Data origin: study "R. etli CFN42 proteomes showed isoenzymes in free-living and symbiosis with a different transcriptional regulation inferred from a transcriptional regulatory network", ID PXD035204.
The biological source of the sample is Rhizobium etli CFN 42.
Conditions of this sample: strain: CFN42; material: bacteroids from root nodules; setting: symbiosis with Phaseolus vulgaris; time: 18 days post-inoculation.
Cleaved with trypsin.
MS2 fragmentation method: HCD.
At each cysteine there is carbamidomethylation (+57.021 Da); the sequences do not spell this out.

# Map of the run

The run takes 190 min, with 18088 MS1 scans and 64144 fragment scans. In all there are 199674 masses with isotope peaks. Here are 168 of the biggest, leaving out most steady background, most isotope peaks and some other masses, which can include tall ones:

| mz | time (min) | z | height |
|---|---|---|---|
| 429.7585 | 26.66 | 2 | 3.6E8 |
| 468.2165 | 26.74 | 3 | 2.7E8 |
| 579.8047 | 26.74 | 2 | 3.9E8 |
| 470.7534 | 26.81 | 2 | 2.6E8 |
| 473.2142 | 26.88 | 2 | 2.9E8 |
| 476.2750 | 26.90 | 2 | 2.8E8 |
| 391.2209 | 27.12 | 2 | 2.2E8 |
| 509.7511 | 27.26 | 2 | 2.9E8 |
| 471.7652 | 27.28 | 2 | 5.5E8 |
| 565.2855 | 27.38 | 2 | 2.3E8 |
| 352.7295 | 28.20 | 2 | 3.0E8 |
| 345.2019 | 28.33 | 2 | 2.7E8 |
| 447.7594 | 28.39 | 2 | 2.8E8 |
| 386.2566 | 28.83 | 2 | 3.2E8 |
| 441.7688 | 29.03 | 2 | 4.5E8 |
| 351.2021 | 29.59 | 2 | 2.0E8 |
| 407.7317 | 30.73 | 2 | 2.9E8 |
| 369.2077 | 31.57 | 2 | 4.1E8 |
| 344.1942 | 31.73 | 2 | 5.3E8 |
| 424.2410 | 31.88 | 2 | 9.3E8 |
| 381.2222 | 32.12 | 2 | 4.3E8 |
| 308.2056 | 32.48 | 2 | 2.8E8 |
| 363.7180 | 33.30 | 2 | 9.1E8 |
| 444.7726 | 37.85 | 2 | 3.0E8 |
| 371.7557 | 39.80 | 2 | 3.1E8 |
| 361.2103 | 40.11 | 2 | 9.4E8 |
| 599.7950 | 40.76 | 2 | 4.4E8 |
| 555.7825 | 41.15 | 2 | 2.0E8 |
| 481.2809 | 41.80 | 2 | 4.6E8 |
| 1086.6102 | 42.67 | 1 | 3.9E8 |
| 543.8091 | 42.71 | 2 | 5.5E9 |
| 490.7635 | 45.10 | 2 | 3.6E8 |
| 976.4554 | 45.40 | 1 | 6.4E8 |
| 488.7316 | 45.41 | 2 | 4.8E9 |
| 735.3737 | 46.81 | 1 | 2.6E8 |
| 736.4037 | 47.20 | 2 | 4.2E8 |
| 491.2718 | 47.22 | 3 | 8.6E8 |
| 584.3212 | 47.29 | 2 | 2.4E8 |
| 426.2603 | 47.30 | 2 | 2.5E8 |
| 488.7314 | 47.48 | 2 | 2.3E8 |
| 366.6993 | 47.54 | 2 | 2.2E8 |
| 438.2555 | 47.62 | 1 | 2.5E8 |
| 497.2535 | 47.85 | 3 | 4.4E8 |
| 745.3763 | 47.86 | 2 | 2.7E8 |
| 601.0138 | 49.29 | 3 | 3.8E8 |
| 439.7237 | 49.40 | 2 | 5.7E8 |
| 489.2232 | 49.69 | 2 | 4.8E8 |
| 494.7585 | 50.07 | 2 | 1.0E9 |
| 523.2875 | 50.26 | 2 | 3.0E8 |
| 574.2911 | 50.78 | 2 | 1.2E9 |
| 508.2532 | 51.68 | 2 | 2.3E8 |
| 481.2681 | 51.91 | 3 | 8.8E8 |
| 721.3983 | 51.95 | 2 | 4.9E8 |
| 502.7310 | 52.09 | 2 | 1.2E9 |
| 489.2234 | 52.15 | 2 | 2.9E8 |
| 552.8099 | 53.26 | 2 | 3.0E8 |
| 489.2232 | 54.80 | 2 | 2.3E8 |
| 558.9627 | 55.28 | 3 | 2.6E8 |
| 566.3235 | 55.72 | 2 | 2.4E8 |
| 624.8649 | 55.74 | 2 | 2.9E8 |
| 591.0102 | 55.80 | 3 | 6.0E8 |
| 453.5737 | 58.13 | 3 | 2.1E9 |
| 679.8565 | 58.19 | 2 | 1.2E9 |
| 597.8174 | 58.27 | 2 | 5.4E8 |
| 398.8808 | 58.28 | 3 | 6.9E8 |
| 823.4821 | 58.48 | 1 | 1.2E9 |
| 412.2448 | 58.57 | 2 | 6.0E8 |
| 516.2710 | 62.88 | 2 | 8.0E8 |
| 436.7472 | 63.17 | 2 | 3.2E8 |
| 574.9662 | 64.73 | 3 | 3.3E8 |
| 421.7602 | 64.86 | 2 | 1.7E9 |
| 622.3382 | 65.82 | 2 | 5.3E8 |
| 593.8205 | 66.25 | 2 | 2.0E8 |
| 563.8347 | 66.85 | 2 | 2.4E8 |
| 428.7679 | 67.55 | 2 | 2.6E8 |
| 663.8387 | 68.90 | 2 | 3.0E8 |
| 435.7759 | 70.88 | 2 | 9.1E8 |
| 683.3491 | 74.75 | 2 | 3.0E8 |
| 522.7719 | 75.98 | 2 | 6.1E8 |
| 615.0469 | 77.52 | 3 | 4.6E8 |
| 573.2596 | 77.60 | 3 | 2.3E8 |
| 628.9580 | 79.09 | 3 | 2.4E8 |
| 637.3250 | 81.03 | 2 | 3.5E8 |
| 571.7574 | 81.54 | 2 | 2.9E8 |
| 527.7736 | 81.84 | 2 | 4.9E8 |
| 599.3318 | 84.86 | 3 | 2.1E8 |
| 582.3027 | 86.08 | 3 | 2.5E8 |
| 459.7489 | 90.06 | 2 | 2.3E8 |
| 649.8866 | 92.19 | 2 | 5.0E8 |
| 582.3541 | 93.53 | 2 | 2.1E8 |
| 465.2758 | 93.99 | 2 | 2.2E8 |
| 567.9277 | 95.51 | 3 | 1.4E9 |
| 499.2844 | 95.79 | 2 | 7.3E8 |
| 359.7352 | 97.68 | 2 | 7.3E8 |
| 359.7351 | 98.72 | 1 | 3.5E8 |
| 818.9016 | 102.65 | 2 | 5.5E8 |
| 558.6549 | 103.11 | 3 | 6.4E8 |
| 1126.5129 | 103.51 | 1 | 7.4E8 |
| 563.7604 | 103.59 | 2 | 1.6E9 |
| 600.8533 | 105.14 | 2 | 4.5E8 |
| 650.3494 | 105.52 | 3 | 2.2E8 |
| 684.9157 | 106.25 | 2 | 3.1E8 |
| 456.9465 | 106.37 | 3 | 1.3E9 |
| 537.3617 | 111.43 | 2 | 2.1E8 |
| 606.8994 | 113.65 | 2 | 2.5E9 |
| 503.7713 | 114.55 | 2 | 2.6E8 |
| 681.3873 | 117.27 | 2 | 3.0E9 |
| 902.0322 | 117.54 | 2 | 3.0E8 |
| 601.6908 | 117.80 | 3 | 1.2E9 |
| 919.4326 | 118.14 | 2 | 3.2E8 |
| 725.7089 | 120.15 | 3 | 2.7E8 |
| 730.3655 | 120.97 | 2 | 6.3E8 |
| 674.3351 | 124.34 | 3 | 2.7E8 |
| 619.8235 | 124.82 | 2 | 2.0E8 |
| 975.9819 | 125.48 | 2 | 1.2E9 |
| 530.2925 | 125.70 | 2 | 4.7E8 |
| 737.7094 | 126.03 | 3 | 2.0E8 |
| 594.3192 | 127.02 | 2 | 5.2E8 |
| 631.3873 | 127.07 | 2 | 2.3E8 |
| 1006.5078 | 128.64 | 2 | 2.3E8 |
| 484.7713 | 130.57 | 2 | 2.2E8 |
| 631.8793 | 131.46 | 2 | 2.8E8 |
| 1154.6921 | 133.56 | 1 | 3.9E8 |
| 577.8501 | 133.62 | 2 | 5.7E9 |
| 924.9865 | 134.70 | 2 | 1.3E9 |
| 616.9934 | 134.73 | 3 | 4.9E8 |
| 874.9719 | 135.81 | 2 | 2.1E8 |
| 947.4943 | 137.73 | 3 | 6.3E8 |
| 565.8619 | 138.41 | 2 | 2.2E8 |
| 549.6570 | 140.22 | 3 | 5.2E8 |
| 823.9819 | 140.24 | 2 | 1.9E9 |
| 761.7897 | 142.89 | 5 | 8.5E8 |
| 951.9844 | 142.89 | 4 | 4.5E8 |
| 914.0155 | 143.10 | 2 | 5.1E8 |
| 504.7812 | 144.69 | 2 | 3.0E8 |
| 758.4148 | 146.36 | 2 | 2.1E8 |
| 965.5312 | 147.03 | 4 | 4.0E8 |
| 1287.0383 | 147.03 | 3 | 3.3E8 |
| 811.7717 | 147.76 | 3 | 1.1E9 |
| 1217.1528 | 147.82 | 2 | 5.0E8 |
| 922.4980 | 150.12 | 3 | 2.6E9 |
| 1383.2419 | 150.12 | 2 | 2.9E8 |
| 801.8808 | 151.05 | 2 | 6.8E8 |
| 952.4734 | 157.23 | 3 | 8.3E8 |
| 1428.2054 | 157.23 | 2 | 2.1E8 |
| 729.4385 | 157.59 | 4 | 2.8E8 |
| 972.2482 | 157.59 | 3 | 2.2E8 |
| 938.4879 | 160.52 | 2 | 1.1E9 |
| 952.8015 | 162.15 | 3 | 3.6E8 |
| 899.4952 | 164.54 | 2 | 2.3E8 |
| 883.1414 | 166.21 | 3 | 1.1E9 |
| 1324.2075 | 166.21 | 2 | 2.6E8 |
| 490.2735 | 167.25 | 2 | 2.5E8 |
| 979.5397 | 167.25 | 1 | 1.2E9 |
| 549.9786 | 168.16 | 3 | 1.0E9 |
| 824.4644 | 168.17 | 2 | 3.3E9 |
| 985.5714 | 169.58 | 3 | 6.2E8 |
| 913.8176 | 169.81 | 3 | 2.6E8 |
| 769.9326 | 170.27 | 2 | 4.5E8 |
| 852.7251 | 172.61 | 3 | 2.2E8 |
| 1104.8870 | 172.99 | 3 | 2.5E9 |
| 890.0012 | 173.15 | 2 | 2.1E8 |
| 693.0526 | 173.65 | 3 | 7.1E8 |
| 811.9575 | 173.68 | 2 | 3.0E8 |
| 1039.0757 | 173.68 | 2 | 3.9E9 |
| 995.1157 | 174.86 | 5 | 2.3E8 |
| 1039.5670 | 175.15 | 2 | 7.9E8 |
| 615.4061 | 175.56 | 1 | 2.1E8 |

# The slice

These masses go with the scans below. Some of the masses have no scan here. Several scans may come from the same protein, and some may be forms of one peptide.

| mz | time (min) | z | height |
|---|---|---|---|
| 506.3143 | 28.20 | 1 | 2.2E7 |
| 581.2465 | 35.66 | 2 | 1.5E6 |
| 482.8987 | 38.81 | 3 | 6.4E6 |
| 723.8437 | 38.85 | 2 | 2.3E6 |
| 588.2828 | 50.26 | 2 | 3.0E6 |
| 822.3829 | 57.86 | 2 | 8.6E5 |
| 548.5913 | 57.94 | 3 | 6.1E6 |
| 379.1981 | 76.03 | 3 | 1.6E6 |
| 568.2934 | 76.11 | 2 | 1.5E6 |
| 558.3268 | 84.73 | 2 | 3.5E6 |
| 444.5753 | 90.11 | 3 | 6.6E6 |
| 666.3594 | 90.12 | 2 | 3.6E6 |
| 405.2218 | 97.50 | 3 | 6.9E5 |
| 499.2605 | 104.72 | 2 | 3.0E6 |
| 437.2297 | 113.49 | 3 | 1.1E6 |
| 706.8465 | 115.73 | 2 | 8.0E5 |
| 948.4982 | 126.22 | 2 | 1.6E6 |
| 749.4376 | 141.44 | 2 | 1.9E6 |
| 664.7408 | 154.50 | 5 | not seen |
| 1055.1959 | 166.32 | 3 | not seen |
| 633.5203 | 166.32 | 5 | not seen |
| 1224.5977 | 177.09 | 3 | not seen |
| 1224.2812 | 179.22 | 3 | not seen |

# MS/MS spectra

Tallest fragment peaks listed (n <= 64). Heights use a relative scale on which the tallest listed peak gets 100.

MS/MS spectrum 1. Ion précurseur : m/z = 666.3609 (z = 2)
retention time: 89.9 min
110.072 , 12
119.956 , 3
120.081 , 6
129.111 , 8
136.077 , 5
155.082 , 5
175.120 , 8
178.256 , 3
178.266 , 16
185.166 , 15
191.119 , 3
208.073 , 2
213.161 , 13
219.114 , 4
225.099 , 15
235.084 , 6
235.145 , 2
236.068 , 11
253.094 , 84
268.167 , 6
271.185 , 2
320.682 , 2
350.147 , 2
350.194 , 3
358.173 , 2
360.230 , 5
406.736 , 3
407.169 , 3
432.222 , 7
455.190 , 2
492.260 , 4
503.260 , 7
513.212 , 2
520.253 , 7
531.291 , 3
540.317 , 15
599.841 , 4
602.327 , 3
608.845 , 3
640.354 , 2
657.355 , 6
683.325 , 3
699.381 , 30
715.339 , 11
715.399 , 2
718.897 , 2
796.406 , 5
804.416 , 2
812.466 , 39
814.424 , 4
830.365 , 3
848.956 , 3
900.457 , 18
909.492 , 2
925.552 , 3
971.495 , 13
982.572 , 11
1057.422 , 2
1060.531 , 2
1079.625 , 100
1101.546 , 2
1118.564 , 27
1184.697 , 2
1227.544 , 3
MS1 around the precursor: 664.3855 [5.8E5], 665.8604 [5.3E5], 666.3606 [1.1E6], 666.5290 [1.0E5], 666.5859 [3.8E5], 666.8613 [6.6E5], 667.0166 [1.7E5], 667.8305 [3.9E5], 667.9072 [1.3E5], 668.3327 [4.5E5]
Candidates, best first: {"DHPGLPLNEAIR": 0.99}
Marked peaks:
110.072,imm H
155.082,int. PG
175.120,y1
225.099,a2
235.084,b2-H2O
253.094,b2
268.167,int. PGL
350.147,b3
406.736,y7^2
407.169,b4
492.260,a5
520.253,b5
540.317,y10^2
599.841,y11-H2O^2
602.327,y5
608.845,y11^2
657.355,precursor-H2O^2
812.466,y7
925.552,y8
982.572,y9
1079.625,y10
Apparently also in the isolation window: IVFASNPAVGAER, 2+, precursor 665.86. Ions: b2 213.161, b3 360.230, y4 432.222, y5 531.291, y7 699.381, y9 900.457, y10 971.495, y11 1118.564

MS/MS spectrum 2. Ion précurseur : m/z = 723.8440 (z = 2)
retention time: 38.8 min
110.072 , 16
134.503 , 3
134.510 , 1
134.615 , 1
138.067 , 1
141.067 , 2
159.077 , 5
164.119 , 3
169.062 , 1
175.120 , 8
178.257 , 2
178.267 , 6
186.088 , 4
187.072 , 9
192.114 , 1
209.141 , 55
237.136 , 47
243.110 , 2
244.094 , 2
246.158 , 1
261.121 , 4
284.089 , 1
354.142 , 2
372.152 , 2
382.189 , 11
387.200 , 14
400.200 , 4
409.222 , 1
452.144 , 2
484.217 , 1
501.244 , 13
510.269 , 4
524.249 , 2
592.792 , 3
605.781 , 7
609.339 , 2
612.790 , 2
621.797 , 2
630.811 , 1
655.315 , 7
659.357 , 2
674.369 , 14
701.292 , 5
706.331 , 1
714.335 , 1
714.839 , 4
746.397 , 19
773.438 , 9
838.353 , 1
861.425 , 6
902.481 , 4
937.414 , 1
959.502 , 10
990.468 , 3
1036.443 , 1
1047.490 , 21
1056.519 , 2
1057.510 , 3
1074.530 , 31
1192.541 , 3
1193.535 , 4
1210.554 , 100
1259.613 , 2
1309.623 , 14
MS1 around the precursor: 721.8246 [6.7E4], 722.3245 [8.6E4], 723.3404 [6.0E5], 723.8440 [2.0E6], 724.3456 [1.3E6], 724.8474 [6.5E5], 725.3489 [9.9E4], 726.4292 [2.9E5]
Candidates, best first: {"HVYGEDHVTYAR": 0.99}
Marked peaks:
110.072,imm H
159.077,int. GE-CO
169.062,int. GE-H2O
175.120,y1
187.072,int. GE
209.141,a2
237.136,b2
246.158,y2
382.189,b3-H2O
400.200,b3
409.222,y3
501.244,int. HVTY
510.269,y4
524.249,y9^2
605.781,y10^2
609.339,y5
655.315,y11^2
701.292,b6
714.839,precursor-H2O^2
746.397,y6
838.353,b7
861.425,y7
937.414,b8
990.468,y8
1047.490,y9
1192.541,y10-H2O
1193.535,y10-NH3
1210.554,y10
1309.623,y11

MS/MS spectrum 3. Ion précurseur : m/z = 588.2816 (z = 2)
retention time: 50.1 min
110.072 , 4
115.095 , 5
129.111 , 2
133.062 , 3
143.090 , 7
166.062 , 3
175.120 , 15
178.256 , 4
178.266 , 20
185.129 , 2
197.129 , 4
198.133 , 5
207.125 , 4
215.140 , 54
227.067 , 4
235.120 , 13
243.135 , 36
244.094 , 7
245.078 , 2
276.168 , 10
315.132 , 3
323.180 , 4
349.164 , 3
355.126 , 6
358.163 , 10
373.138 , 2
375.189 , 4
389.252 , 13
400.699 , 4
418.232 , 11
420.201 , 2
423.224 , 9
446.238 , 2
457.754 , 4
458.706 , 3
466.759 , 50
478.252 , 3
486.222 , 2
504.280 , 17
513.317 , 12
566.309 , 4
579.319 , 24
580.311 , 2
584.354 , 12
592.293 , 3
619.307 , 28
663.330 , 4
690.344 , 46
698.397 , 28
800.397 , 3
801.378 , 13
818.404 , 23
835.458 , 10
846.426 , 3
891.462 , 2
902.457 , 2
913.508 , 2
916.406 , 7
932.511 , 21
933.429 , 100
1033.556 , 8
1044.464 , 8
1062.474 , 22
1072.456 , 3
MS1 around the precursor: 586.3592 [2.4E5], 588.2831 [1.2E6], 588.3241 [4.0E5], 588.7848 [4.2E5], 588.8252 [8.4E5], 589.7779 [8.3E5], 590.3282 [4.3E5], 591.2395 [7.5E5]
Candidates, best first: {"LEDQADDITR": 0.99}
Marked peaks:
175.120,y1
215.140,a2
227.067,int. ED-H2O
243.135,b2
244.094,int. DQ
245.078,int. ED
276.168,y2
315.132,int. DQA
355.126,int. EDQ-H2O
358.163,b3
373.138,int. EDQ
389.252,y3
400.699,y7-H2O^2
458.706,y8-NH3^2
486.222,b4
504.280,y4
619.307,y5
690.344,y6
800.397,y7-H2O
801.378,y7-NH3
818.404,y7
916.406,y8-NH3
933.429,y8
1044.464,y9-H2O
1062.474,y9

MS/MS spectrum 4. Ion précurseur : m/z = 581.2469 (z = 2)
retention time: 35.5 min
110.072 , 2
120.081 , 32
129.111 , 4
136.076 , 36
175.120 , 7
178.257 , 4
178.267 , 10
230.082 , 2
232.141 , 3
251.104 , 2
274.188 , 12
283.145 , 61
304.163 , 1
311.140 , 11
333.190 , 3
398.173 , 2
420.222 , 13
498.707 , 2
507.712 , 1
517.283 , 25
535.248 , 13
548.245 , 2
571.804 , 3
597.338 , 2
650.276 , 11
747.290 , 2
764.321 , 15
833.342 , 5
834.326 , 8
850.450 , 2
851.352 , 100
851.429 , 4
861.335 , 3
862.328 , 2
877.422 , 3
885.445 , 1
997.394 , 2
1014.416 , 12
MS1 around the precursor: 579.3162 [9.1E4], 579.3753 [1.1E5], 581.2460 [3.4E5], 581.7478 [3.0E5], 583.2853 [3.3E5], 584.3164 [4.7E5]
Candidates, best first: {"FYSNDDSTGR": 0.99}
Marked peaks:
120.081,imm F
136.076,imm Y
175.120,y1
232.141,y2
251.104,int. YS
283.145,a2
311.140,b2
333.190,y3
398.173,b3
420.222,y4
498.707,y9-H2O^2
507.712,y9^2
535.248,y5
650.276,y6
747.290,y7-NH3
764.321,y7
833.342,y8-H2O
834.326,y8-NH3
851.352,y8
997.394,y9-NH3
1014.416,y9

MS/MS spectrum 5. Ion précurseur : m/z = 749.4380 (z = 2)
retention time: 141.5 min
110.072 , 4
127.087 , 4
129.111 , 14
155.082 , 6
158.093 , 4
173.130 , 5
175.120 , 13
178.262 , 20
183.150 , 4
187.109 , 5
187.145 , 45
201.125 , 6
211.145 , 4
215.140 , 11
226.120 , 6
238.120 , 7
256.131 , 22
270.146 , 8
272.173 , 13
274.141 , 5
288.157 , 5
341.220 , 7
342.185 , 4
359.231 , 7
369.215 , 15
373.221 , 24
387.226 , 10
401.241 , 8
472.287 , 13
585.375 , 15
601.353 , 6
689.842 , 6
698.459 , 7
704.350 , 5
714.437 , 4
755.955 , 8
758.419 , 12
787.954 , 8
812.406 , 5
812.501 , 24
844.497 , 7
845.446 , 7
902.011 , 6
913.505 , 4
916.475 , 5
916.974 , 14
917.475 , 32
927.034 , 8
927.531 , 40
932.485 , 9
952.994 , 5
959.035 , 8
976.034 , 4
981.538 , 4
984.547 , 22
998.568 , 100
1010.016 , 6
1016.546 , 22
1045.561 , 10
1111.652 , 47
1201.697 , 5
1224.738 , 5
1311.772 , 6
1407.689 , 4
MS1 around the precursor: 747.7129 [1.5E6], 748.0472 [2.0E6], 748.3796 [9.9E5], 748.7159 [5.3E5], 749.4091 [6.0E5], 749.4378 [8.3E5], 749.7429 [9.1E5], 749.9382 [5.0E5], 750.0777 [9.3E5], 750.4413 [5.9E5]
Candidates, best first: {"VSSLIADNLIVTPR": 0.99}
Marked peaks:
158.093,y1-NH3
173.130,int. SL-CO
175.120,y1
187.109,b2
201.125,int. SL
256.131,b3-H2O
270.146,int. SSL-H2O
272.173,y2
274.141,b3
288.157,int. SSL
341.220,int. NLI
359.231,a4
369.215,b4-H2O
373.221,y3
387.226,b4
401.241,int. SSLI
472.287,y4
585.375,y5
698.459,y6
812.501,y7
913.505,b9
927.531,y8
981.538,y9-NH3
998.568,y9
1111.652,y10
1224.738,y11
1311.772,y12

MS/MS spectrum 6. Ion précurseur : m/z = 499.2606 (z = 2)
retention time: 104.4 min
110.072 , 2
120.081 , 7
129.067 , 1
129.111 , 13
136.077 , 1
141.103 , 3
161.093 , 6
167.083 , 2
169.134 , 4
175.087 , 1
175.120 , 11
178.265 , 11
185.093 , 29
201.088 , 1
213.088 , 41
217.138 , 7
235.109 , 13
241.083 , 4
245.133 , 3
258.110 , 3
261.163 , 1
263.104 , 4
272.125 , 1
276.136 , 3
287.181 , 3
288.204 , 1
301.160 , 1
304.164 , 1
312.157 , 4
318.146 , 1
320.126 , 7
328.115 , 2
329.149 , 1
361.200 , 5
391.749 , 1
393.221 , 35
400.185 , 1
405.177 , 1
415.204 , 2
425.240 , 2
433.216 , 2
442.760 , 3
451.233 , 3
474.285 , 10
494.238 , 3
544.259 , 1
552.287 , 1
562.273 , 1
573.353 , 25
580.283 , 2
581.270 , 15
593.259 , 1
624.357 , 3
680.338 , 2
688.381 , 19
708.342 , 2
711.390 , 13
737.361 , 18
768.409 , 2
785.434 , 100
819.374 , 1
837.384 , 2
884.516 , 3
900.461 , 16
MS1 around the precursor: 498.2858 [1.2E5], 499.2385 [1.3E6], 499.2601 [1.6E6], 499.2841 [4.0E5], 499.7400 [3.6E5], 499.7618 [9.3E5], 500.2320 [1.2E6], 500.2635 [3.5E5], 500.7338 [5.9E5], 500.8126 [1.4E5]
Candidates, best first: {"PDPDVLWR": 0.99}
Marked peaks:
175.120,y1
185.093,a2
213.088,b2
287.181,y4^2
312.157,int. PDV
328.115,int. DPD
361.200,y2
393.221,y6^2
425.240,int. PDVL
474.285,y3
573.353,y4
688.381,y5
768.409,y6-NH3
785.434,y6
900.461,y7

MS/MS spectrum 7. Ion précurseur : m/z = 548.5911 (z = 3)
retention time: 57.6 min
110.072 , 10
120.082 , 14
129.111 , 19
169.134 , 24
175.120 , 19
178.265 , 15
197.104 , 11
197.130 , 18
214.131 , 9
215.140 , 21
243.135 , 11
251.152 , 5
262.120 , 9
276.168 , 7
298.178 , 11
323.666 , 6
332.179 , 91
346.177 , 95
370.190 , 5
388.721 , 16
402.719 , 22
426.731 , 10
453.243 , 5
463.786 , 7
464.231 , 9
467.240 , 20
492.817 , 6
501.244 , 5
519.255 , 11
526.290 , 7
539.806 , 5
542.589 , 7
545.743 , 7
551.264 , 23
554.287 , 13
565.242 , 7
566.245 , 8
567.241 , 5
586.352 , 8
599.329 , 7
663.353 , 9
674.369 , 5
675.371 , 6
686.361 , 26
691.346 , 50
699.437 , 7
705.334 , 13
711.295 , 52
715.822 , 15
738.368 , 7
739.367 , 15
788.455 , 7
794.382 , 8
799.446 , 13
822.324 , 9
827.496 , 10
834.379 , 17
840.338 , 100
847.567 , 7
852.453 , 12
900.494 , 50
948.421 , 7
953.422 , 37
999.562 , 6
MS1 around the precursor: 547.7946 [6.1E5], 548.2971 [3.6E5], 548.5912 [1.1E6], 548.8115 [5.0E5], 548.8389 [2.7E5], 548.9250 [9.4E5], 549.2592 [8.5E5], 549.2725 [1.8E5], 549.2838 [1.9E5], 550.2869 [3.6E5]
Candidates, best first: {"GRPGWHIECSAMSR": 0.99}
Marked peaks:
110.072,imm H
175.120,y1
197.104,b2-NH3
214.131,b2
215.140,int. IE-CO
243.135,int. IE
251.152,int. HI
346.177,b6^2
402.719,b7^2
464.231,y4
467.240,b8^2
526.290,a5
542.589,precursor-H2O^3
545.743,y9^2
551.264,y5
554.287,b5
663.353,a6
691.346,b6
711.295,y6
715.822,y12^2
822.324,y7-H2O
840.338,y7
953.422,y8

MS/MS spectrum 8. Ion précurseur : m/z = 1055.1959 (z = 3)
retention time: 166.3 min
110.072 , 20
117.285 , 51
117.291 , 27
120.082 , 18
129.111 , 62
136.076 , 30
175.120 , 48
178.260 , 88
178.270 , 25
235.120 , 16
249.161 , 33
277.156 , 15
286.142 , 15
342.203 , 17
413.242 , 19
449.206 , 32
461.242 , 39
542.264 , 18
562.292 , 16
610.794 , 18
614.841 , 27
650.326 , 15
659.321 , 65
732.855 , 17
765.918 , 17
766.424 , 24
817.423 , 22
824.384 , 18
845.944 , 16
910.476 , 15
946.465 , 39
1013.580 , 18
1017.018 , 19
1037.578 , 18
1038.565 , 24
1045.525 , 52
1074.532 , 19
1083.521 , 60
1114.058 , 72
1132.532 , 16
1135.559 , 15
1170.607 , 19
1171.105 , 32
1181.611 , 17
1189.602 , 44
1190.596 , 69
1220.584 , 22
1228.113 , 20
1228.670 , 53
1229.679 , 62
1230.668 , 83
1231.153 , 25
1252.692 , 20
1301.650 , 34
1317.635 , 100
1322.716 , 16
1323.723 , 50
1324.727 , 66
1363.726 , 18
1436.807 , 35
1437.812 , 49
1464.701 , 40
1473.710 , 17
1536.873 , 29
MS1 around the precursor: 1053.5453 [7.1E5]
Candidates, best first: {"YLGDIFDIHGGGLDLIFPHHENEIAQSR": 0.99}
Marked peaks:
110.072,imm H
120.082,imm F
136.076,imm Y
175.120,y1
235.120,int. PH
249.161,a2
277.156,b2
286.142,int. LGD
342.203,int. LDL
449.206,b4
461.242,y4
542.264,y9^2
562.292,b5
610.794,y10^2
659.321,y11^2
732.855,y12^2
817.423,y7
824.384,b7
845.944,y14^2
946.465,y8
1017.018,y18^2
1045.525,y19^2
1074.532,b9
1083.521,y9
1114.058,y20^2
1170.607,y21^2
1171.105,y21^2 iso1
1220.584,y10
1228.113,y22^2
1301.650,y23^2
1317.635,y11
1464.701,y12
1473.710,b14

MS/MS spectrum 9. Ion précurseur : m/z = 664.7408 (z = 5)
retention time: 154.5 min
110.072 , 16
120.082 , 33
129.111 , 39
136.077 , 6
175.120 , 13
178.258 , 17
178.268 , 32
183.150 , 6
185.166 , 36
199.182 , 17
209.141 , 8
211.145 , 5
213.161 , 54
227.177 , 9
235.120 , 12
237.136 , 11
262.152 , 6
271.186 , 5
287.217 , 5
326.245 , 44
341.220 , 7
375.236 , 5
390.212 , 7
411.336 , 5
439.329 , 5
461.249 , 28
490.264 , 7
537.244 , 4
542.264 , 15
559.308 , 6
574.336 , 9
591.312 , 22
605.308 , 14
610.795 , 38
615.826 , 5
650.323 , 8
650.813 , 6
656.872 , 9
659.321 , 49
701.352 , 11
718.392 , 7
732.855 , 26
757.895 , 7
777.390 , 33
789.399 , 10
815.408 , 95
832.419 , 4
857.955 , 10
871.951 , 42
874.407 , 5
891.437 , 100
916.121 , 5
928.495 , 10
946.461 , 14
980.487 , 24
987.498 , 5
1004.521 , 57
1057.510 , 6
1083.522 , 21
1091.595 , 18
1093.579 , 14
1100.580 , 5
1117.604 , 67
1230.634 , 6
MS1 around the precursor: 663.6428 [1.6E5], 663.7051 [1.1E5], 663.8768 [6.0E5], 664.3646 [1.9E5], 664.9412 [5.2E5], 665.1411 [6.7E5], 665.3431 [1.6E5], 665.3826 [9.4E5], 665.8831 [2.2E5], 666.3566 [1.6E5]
Against scan 8, this peptide measures about 156.10 Da heavier. Shared peaks include that scan's y1, y4, y8, y9, y9^2, y10^2, y11^2 and y12^2. Shifted by that mass: scan 8's b4 to 605.308 (b5 here), b5 to 718.392 (b6 here), b7 to 980.487 (b8 here), b9 to 1230.634 (b10 here).
Candidates, best first: {"RYLGDIFDIHGGGLDLIFPHHENEIAQSR": 0.99}
Marked peaks:
110.072,imm H
120.082,imm F
136.077,imm Y
175.120,y1
199.182,int. LI-CO
227.177,int. LI
235.120,int. PH
262.152,y2
390.212,y3
461.249,y4
542.264,y9^2
574.336,y5
605.308,b5
610.795,y10^2
615.826,b10^2
650.813,y11-NH3^2
659.321,y11^2
701.352,b13^2
718.392,b6
732.855,y12^2
757.895,b14^2
789.399,y13^2
815.408,b15^2
871.951,b16^2
916.121,b24^3
928.495,b17^2
946.461,y8
980.487,b8
1083.522,y9
1093.579,b9
1230.634,b10
Apparently also in the isolation window: LVLINWTDVTR, 2+, precursor 665.38. Ions: b2 213.161, b3 326.245, y3 375.236, b4 439.329, y4 490.264, y5 591.312, y6 777.390, y7 891.437, y8 1004.521, y9 1117.604

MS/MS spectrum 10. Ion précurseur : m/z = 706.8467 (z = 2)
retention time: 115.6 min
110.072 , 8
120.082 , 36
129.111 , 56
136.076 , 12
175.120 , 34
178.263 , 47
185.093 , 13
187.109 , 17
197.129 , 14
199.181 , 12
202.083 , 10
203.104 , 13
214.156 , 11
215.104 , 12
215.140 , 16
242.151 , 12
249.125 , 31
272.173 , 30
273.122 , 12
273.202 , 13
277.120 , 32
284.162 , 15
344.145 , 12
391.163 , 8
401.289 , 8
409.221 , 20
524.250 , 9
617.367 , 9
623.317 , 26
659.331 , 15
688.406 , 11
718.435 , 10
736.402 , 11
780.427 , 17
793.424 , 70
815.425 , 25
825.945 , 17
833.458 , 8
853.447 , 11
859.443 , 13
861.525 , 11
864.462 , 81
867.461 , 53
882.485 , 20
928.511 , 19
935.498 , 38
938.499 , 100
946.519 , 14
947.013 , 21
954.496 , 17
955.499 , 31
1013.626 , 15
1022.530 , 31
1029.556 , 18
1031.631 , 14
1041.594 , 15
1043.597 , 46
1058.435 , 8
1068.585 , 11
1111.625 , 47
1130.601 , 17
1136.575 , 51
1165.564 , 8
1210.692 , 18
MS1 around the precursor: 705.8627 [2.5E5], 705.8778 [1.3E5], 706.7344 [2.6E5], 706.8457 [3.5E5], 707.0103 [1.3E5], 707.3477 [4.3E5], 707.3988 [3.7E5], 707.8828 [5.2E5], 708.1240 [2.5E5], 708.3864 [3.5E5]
Candidates, best first: {"FENSAAGIVDFSR": 0.99}
Marked peaks:
120.082,imm F
175.120,y1
242.151,int. AGI
249.125,a2
273.122,int. NSA
277.120,b2
391.163,b3
409.221,y3
524.250,y4
623.317,y5
736.402,y6
793.424,y7
864.462,y8
935.498,y9
1022.530,y10
1136.575,y11

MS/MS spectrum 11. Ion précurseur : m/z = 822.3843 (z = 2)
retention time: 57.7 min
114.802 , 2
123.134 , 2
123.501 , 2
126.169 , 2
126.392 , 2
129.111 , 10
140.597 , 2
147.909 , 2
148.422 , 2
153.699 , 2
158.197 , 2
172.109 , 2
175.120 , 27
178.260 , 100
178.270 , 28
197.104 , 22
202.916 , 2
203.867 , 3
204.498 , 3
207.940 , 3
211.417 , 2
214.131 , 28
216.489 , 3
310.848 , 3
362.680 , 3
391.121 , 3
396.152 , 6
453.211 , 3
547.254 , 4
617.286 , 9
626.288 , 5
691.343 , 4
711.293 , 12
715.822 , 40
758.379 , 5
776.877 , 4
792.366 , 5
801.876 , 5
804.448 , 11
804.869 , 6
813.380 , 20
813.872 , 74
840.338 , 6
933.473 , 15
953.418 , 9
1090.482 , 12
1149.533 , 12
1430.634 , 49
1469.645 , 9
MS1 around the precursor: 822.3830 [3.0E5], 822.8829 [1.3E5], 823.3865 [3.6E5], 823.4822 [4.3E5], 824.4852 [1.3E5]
The same neutral mass as scan 7, in a different charge state and at about the same time. Recurring here: scan 7's b2, b6, y1, y6, y7, y8 and y12^2.
Candidates, best first: {"GRPGWHIECSAMSR": 0.99}
Marked peaks:
175.120,y1
197.104,b2-NH3
214.131,b2
547.254,b9^2
617.286,b11-H2O^2
626.288,b11^2
691.343,b6
711.293,y6
715.822,y12^2
813.380,precursor-H2O^2
813.872,precursor-NH3^2
840.338,y7
933.473,b8
953.418,y8
1090.482,y9
1430.634,y12
1469.645,b13

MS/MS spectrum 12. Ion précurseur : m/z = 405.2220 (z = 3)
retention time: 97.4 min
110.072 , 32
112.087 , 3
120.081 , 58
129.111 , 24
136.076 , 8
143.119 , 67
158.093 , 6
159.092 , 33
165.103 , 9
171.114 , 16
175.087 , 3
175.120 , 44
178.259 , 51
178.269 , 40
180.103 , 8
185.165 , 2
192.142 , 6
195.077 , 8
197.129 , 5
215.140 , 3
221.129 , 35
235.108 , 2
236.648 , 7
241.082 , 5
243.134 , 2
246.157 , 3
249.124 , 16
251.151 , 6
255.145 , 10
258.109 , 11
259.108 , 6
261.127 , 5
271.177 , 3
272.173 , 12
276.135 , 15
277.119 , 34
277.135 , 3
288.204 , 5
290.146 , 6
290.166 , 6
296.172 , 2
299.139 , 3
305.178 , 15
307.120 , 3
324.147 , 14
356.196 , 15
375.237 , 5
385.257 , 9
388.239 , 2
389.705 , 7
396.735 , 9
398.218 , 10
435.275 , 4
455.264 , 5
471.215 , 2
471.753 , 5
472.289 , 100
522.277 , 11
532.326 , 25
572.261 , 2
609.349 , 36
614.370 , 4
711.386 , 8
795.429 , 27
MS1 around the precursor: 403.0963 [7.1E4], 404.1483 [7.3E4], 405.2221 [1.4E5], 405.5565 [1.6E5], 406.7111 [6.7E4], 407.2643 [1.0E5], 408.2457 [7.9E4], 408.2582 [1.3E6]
Candidates, best first: {"AVTFWHPSIR": 0.99}
Marked peaks:
110.072,imm H
112.087,imm R-NH3
120.081,imm F
143.119,a2
158.093,y1-NH3
159.092,imm W
171.114,b2
175.120,y1
221.129,int. TF-CO
236.648,y4^2
249.124,int. TF
271.177,y2-NH3
288.204,y2
296.172,y5-H2O^2
305.178,y5^2
324.147,int. WH
375.237,y3
389.705,y6-NH3^2
398.218,y6^2
455.264,y4-NH3
471.215,int. FWH
471.753,y7^2
472.289,y4
522.277,y8^2
572.261,int. TFWH
609.349,y5
795.429,y6

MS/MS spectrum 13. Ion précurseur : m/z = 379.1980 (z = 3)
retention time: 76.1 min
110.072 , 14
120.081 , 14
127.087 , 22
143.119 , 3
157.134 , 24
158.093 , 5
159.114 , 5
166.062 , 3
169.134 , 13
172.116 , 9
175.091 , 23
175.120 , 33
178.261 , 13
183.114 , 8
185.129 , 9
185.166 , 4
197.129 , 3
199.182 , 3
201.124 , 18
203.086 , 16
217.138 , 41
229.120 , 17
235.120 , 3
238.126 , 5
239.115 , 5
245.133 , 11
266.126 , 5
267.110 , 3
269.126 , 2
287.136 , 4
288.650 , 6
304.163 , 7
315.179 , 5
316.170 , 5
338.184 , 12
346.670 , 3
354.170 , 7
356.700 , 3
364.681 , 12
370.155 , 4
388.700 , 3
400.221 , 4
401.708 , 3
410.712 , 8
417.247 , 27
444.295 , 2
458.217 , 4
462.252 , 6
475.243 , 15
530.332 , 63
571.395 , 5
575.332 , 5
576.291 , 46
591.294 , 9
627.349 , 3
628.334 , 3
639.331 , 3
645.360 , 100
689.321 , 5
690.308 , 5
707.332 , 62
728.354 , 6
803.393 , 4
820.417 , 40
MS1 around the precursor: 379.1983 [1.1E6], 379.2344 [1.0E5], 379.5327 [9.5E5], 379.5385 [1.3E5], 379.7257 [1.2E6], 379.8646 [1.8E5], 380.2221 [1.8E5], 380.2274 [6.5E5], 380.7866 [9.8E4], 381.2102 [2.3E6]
Candidates, best first: {"LAMLMTHYR": 0.99}
Marked peaks:
110.072,imm H
157.134,a2
158.093,y1-NH3
175.120,y1
185.129,b2
238.126,y3^2
288.650,y4^2
316.170,b3
338.184,y2
354.170,y5^2
370.155,int. MTH
401.708,y6-H2O^2
410.712,y6^2
458.217,y3-NH3
475.243,y3
576.291,y4
689.321,y5-H2O
690.308,y5-NH3
707.332,y5
803.393,y6-NH3
820.417,y6

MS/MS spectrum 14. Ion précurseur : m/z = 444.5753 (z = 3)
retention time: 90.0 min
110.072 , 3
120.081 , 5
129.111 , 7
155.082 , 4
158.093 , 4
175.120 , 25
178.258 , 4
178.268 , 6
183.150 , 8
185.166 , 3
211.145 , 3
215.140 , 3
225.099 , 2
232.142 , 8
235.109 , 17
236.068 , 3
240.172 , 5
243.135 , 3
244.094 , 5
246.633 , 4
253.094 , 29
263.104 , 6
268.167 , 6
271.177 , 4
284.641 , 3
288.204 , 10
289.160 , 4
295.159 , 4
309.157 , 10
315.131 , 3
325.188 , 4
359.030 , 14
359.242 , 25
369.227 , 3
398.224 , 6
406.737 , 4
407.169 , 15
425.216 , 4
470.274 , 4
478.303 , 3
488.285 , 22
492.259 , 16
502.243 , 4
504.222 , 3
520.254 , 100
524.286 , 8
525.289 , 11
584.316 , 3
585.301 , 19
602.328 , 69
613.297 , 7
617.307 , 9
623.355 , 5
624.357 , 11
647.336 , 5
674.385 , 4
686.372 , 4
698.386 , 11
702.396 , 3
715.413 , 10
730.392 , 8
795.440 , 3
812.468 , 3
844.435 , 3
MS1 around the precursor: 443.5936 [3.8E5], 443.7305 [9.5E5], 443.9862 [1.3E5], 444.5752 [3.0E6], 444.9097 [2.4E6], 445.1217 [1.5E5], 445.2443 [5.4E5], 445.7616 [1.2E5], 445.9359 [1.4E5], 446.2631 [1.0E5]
The same neutral mass as scan 1, at another charge and at about the same time. Recurring here: scan 1's b2, b4, b5, y1, y5, y7 and y7^2.
Candidates, best first: {"DHPGLPLNEAIR": 0.99}
Marked peaks:
110.072,imm H
155.082,int. PG
158.093,y1-NH3
175.120,y1
183.150,int. LP-CO
211.145,int. LP
225.099,a2
244.094,int. NE
253.094,b2
268.167,int. PGL
271.177,y2-NH3
288.204,y2
309.157,b6^2
315.131,int. NEA
325.188,int. PLN
359.242,y3
398.224,y7-NH3^2
406.737,y7^2
407.169,b4
470.274,y4-H2O
478.303,int. PGLPL
488.285,y4
492.259,a5
502.243,b5-H2O
520.254,b5
584.316,y5-H2O
585.301,y5-NH3
602.328,y5
617.307,b6
698.386,y6-NH3
702.396,a7
715.413,y6
730.392,b7
795.440,y7-NH3
812.468,y7
844.435,b8

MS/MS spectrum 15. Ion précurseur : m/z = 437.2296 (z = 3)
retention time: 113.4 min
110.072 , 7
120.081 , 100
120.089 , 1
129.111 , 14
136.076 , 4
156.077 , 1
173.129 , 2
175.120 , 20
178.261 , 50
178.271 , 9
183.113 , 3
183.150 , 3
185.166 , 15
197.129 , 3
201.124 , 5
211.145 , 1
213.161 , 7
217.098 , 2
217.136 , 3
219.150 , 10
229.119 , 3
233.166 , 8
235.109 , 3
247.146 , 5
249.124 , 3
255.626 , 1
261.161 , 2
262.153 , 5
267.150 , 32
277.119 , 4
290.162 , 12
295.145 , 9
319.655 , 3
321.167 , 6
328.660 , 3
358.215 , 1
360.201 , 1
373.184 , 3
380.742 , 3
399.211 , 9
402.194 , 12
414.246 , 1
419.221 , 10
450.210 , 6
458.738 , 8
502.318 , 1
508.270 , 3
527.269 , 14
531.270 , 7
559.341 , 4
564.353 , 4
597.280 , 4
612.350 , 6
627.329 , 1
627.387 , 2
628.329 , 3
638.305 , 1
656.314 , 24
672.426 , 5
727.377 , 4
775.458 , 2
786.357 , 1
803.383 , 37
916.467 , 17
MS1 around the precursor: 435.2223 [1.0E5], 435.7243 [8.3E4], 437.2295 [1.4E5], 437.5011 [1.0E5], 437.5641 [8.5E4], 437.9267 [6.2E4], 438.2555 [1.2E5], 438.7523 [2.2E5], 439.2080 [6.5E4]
Candidates, best first: {"FFVLFEQHSR": 0.99}
Marked peaks:
110.072,imm H
120.081,imm F
175.120,y1
185.166,int. VL-CO
213.161,int. VL
219.150,int. FV-CO
233.166,int. LF-CO
247.146,int. FV
249.124,int. FE-CO
255.626,y4-NH3^2
261.161,int. LF
262.153,y2
267.150,a2
277.119,int. FE
295.145,b2
319.655,y5-H2O^2
328.660,y5^2
399.211,y3
402.194,y6^2
458.738,y7^2
508.270,y8^2
527.269,y4
638.305,y5-H2O
656.314,y5
786.357,y6-NH3
803.383,y6
916.467,y7

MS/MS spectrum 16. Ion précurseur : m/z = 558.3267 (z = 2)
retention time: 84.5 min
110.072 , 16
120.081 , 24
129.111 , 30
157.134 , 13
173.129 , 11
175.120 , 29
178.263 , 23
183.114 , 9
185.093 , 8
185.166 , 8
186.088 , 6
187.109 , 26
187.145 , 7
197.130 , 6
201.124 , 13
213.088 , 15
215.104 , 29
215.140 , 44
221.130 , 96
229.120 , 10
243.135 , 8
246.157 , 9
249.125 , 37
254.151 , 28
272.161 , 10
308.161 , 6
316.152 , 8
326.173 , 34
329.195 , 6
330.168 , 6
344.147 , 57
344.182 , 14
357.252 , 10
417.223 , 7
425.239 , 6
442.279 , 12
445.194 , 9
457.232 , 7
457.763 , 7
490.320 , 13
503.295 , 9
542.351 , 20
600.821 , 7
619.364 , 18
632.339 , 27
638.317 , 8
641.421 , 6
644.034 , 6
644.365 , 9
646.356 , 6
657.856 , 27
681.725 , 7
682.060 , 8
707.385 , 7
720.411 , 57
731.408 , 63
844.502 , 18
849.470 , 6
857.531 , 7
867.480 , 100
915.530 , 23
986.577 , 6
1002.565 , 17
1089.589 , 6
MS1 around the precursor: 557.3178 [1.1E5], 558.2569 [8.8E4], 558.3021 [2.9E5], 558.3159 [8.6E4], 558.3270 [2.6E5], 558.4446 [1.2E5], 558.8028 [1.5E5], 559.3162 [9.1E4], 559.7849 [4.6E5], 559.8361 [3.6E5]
Candidates, best first: {"LSAIVEQVTR": 0.99}
Marked peaks:
173.129,a2
175.120,y1
183.114,b2-H2O
201.124,b2
254.151,b3-H2O
272.161,b3
308.161,y5-NH3^2
503.295,y4
632.339,y5
731.408,y6
915.530,y8
1002.565,y9

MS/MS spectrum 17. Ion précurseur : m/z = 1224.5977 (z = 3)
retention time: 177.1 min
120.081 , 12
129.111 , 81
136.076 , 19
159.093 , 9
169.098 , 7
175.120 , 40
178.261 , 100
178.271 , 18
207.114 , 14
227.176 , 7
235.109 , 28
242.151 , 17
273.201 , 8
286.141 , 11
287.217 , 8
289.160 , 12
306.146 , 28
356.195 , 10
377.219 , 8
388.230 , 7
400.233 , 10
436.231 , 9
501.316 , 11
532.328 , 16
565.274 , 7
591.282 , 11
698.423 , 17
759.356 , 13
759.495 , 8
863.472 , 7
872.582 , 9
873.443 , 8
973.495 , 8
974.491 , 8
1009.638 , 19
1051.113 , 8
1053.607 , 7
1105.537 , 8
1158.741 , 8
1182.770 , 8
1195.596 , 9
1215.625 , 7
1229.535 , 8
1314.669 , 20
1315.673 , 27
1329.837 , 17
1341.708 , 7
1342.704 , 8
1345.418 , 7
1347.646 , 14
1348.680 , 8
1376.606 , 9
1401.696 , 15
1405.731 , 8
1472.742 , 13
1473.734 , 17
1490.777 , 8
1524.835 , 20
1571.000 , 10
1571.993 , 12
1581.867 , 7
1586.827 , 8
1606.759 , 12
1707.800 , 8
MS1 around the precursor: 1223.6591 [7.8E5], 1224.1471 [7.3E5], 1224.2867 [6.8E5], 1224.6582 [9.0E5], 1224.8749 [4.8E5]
Candidates, best first: {"LQNFYSCVGLVIEECTGLLASPIMTIGHEGFGR via the M+3 peak": 0.65, "LQN[Deamidated]FYSCVGLVIEECTGLLASPIMTIGHEGFGR via the M+2 peak": 0.25}
The extra dalton could be deamidation or an isotope peak.
Marked peaks (first sequence):
120.081,imm F
136.076,imm Y
175.120,y1
242.151,b2
356.195,b3
436.231,y4
565.274,y5
759.356,y7
973.495,y9
974.491,y9 iso1
1314.669,y12
1315.673,y12 iso1
1401.696,y13
1472.742,y14
1473.734,y14 iso1

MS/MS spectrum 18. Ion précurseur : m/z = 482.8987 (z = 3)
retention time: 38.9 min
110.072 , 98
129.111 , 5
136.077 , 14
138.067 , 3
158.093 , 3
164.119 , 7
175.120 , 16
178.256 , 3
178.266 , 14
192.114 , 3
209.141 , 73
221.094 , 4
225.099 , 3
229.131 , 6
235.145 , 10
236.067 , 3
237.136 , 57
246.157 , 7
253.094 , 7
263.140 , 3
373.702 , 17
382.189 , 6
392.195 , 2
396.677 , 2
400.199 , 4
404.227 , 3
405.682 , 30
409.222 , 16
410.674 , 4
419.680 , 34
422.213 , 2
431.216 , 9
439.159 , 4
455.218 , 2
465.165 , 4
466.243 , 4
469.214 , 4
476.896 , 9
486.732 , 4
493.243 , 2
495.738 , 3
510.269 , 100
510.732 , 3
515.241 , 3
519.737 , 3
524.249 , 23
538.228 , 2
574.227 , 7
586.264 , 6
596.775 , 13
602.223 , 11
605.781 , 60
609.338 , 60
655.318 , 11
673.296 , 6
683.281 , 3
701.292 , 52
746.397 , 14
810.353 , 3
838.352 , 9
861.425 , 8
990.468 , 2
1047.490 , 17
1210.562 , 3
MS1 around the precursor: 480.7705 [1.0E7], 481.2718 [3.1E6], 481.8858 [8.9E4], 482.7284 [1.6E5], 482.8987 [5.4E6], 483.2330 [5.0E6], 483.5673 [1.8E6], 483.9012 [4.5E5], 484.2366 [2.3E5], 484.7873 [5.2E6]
The same neutral mass as scan 2, in a different charge state and at about the same time. The peaks in common include that scan's y6, y7, y8, y9, y9^2, y10, y10^2 and y11^2.
Candidates, best first: {"HVYGEDHVTYAR": 0.99}
Marked peaks:
110.072,imm H
136.077,imm Y
158.093,y1-NH3
175.120,y1
209.141,a2
221.094,int. YG
225.099,int. DH-CO
229.131,y2-NH3
235.145,int. VY-CO
237.136,b2
246.157,y2
253.094,int. DH
263.140,int. VY
373.702,y6^2
382.189,b3-H2O
392.195,y3-NH3
400.199,b3
409.222,y3
410.674,b7-H2O^2
419.680,b7^2
422.213,y7-H2O^2
431.216,y7^2
439.159,int. GEDH
465.165,int. YGED
469.214,b8^2
476.896,precursor-H2O^3
486.732,y8-H2O^2
493.243,y4-NH3
495.738,y8^2
510.269,y4
510.732,b9-H2O^2
515.241,y9-H2O^2
519.737,b9^2
524.249,y9^2
586.264,b5
596.775,y10-H2O^2
605.781,y10^2
609.338,y5
655.318,y11^2
673.296,a6
683.281,b6-H2O
701.292,b6
746.397,y6
810.353,a7
838.352,b7
861.425,y7
990.468,y8
1047.490,y9
1210.562,y10

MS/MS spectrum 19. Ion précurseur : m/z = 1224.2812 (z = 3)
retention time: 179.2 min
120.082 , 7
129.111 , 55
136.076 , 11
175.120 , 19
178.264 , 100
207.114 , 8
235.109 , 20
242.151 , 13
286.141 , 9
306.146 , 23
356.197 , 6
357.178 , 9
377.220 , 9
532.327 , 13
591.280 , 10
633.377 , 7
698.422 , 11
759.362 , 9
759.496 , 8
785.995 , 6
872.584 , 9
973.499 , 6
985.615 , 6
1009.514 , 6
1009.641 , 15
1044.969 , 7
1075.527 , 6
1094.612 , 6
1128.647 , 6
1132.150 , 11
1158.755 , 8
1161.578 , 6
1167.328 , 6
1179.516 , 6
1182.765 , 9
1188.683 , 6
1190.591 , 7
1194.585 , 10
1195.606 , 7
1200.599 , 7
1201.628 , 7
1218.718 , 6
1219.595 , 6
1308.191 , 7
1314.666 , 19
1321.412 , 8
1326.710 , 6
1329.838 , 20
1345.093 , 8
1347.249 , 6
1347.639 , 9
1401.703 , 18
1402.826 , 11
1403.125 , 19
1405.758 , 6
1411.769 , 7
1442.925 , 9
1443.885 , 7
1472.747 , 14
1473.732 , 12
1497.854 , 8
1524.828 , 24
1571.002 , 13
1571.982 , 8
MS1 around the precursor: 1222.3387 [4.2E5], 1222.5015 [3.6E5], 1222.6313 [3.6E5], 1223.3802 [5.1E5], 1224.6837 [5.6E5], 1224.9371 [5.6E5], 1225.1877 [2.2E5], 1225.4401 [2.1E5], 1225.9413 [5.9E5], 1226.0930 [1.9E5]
Candidates, best first: {"LQNFYSCVGLVIEECTGLLASPIMTIGHEGFGR via the M+2 peak": 0.85, "other": 0.15}
Marked peaks:
120.082,imm F
136.076,imm Y
175.120,y1
242.151,b2
356.197,b3
759.362,y7
973.499,y9
1194.585,y22^2
1200.599,y11-NH3
1314.666,y12
1401.703,y13
1472.747,y14

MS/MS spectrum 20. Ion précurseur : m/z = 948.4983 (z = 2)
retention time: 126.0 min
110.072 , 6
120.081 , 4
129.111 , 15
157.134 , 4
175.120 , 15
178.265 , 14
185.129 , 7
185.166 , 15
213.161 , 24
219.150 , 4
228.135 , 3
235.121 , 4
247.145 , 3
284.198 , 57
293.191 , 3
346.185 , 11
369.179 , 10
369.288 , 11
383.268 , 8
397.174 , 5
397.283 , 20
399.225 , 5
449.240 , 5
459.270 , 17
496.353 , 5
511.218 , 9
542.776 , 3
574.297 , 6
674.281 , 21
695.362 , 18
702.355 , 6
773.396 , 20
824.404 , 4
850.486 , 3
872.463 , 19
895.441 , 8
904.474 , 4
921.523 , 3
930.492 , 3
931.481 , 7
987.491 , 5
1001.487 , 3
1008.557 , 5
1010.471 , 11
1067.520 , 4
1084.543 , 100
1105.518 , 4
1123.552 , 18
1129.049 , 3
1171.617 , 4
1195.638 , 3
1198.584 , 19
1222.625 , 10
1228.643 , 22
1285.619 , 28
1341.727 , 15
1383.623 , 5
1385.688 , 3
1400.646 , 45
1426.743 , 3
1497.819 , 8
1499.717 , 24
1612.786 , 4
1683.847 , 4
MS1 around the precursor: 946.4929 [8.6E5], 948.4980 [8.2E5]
Candidates, best first: {"IVALVDSNPDVAQDIGNR": 0.99}
Marked peaks:
157.134,int. AL-CO
175.120,y1
185.129,int. AL
185.166,a2
213.161,b2
284.198,b3
346.185,y3
369.288,a4
383.268,int. VALV
397.283,b4
399.225,int. ALVD
459.270,y4
496.353,b5
542.776,y10^2
574.297,y5
702.355,y6
773.396,y7
872.463,y8
987.491,y9
1067.520,y10-NH3
1084.543,y10
1198.584,y11
1285.619,y12
1383.623,y13-NH3
1400.646,y13
1499.717,y14
1612.786,y15
1683.847,y16

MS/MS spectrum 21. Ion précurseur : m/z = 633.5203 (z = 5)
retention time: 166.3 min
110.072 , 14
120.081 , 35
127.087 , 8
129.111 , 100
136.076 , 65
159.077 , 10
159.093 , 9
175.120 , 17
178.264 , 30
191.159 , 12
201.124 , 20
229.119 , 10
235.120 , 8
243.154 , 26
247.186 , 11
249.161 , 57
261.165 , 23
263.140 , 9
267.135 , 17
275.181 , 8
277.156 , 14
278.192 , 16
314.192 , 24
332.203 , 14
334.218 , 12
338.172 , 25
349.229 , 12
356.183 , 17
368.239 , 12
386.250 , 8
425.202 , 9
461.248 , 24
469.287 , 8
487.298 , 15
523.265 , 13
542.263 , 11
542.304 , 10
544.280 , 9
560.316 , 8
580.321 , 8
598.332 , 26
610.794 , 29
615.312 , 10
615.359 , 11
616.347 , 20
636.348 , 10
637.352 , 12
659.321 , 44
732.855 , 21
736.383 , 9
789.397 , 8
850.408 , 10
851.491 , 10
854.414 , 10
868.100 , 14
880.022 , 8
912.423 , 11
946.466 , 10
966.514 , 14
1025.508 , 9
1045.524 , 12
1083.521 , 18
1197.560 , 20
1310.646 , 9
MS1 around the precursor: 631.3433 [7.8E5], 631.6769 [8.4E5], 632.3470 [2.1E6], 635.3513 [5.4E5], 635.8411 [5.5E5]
Same neutral mass as scan 8, at another charge and at about the same time. Recurring here: that scan's y4, y8, y9, y9^2, y10^2, y11^2, y12^2 and y19^2.
Candidates, best first: {"YLGDIFDIHGGGLDLIFPHHENEIAQSR": 0.90}
Marked peaks:
110.072,imm H
120.081,imm F
136.076,imm Y
175.120,y1
249.161,a2
277.156,b2
461.248,y4
542.263,y9^2
544.280,b5-H2O
610.794,y10^2
659.321,y11^2
732.855,y12^2
789.397,y13^2
868.100,y23^3
946.466,y8
1045.524,y19^2
1083.521,y9

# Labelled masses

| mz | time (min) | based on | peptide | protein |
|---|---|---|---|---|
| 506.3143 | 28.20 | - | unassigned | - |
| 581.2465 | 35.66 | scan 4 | FYSNDDSTGR | Probable oxidoreductase protein (Q2K9G2) |
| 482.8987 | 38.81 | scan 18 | HVYGEDHVTYAR | cysS |
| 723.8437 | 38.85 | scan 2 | HVYGEDHVTYAR | cysS |
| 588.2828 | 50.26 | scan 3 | LEDQADDITR | Probable phosphate transporter (Pit) regulator protein (Q2KBM8) |
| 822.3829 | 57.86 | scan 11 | GRPGWHIECSAMSR | cysS |
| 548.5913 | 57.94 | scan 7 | GRPGWHIECSAMSR | cysS |
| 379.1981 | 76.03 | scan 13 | LAMLMTHYR | cysS |
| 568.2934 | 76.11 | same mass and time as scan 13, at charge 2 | LAMLMTHYR | cysS |
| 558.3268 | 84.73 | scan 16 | LSAIVEQVTR | Probable phosphate transporter (Pit) regulator protein (Q2KBM8) |
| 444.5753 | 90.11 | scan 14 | DHPGLPLNEAIR | cysS |
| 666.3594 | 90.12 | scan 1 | DHPGLPLNEAIR | cysS |
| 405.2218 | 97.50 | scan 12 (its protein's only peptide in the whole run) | AVTFWHPSIR | Probable nitrate/sulfonate ABC transporter, permease protein (Q2K526) (rests on one peptide) |
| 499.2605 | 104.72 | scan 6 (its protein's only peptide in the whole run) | PDPDVLWR | Hypothetical conserved protein (Q8KLI2) (rests on one peptide) |
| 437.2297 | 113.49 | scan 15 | FFVLFEQHSR | Probable phosphate transporter (Pit) regulator protein (Q2KBM8) |
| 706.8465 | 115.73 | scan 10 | FENSAAGIVDFSR | Probable oxidoreductase protein (Q2K9G2) |
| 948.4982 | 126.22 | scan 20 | IVALVDSNPDVAQDIGNR | Probable oxidoreductase protein (Q2K9G2) |
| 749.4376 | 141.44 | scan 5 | VSSLIADNLIVTPR | Probable oxidoreductase protein (Q2K9G2) |
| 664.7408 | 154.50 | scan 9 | RYLGDIFDIHGGGLDLIFPHHENEIAQSR | cysS |
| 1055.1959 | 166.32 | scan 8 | YLGDIFDIHGGGLDLIFPHHENEIAQSR | cysS |
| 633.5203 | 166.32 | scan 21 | YLGDIFDIHGGGLDLIFPHHENEIAQSR | cysS |
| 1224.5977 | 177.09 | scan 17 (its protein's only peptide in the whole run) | LQNFYSCVGLVIEECTGLLASPIMTIGHEGFGR via the M+3 peak (uncertain) | Hypothetical conserved protein (Q8KLI2) (rests on one peptide) |
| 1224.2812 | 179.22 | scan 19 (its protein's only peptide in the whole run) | LQNFYSCVGLVIEECTGLLASPIMTIGHEGFGR via the M+2 peak | Hypothetical conserved protein (Q8KLI2) (rests on one peptide) |

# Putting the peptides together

- Scans 1, 2, 7, 8, 9, 11, 13, 14, 18 and 21: 6 peptides of Cysteine--tRNA ligase (cysS, Q2KAA8). These scans cover residues 61-72, 88-99, 213-255 and 311-319 of its 458 residues.
- Scans 3, 15 and 16: 3 peptides of Probable phosphate transporter (Pit) regulator protein (RHE_CH00947, Q2KBM8). These scans cover residues 15-24, 52-61 and 144-153 of its 213 residues.
- Scans 4, 5, 10 and 20: 4 peptides of Probable oxidoreductase protein (RHE_CH01729, Q2K9G2). These scans cover residues 39-56, 206-219, 255-267 and 299-308 of its 389 residues.
- Scans 6, 17 and 19: 2 peptides of Hypothetical conserved protein (RHE_PD00304, Q8KLI2). These scans cover residues 68-108 of its 162 residues.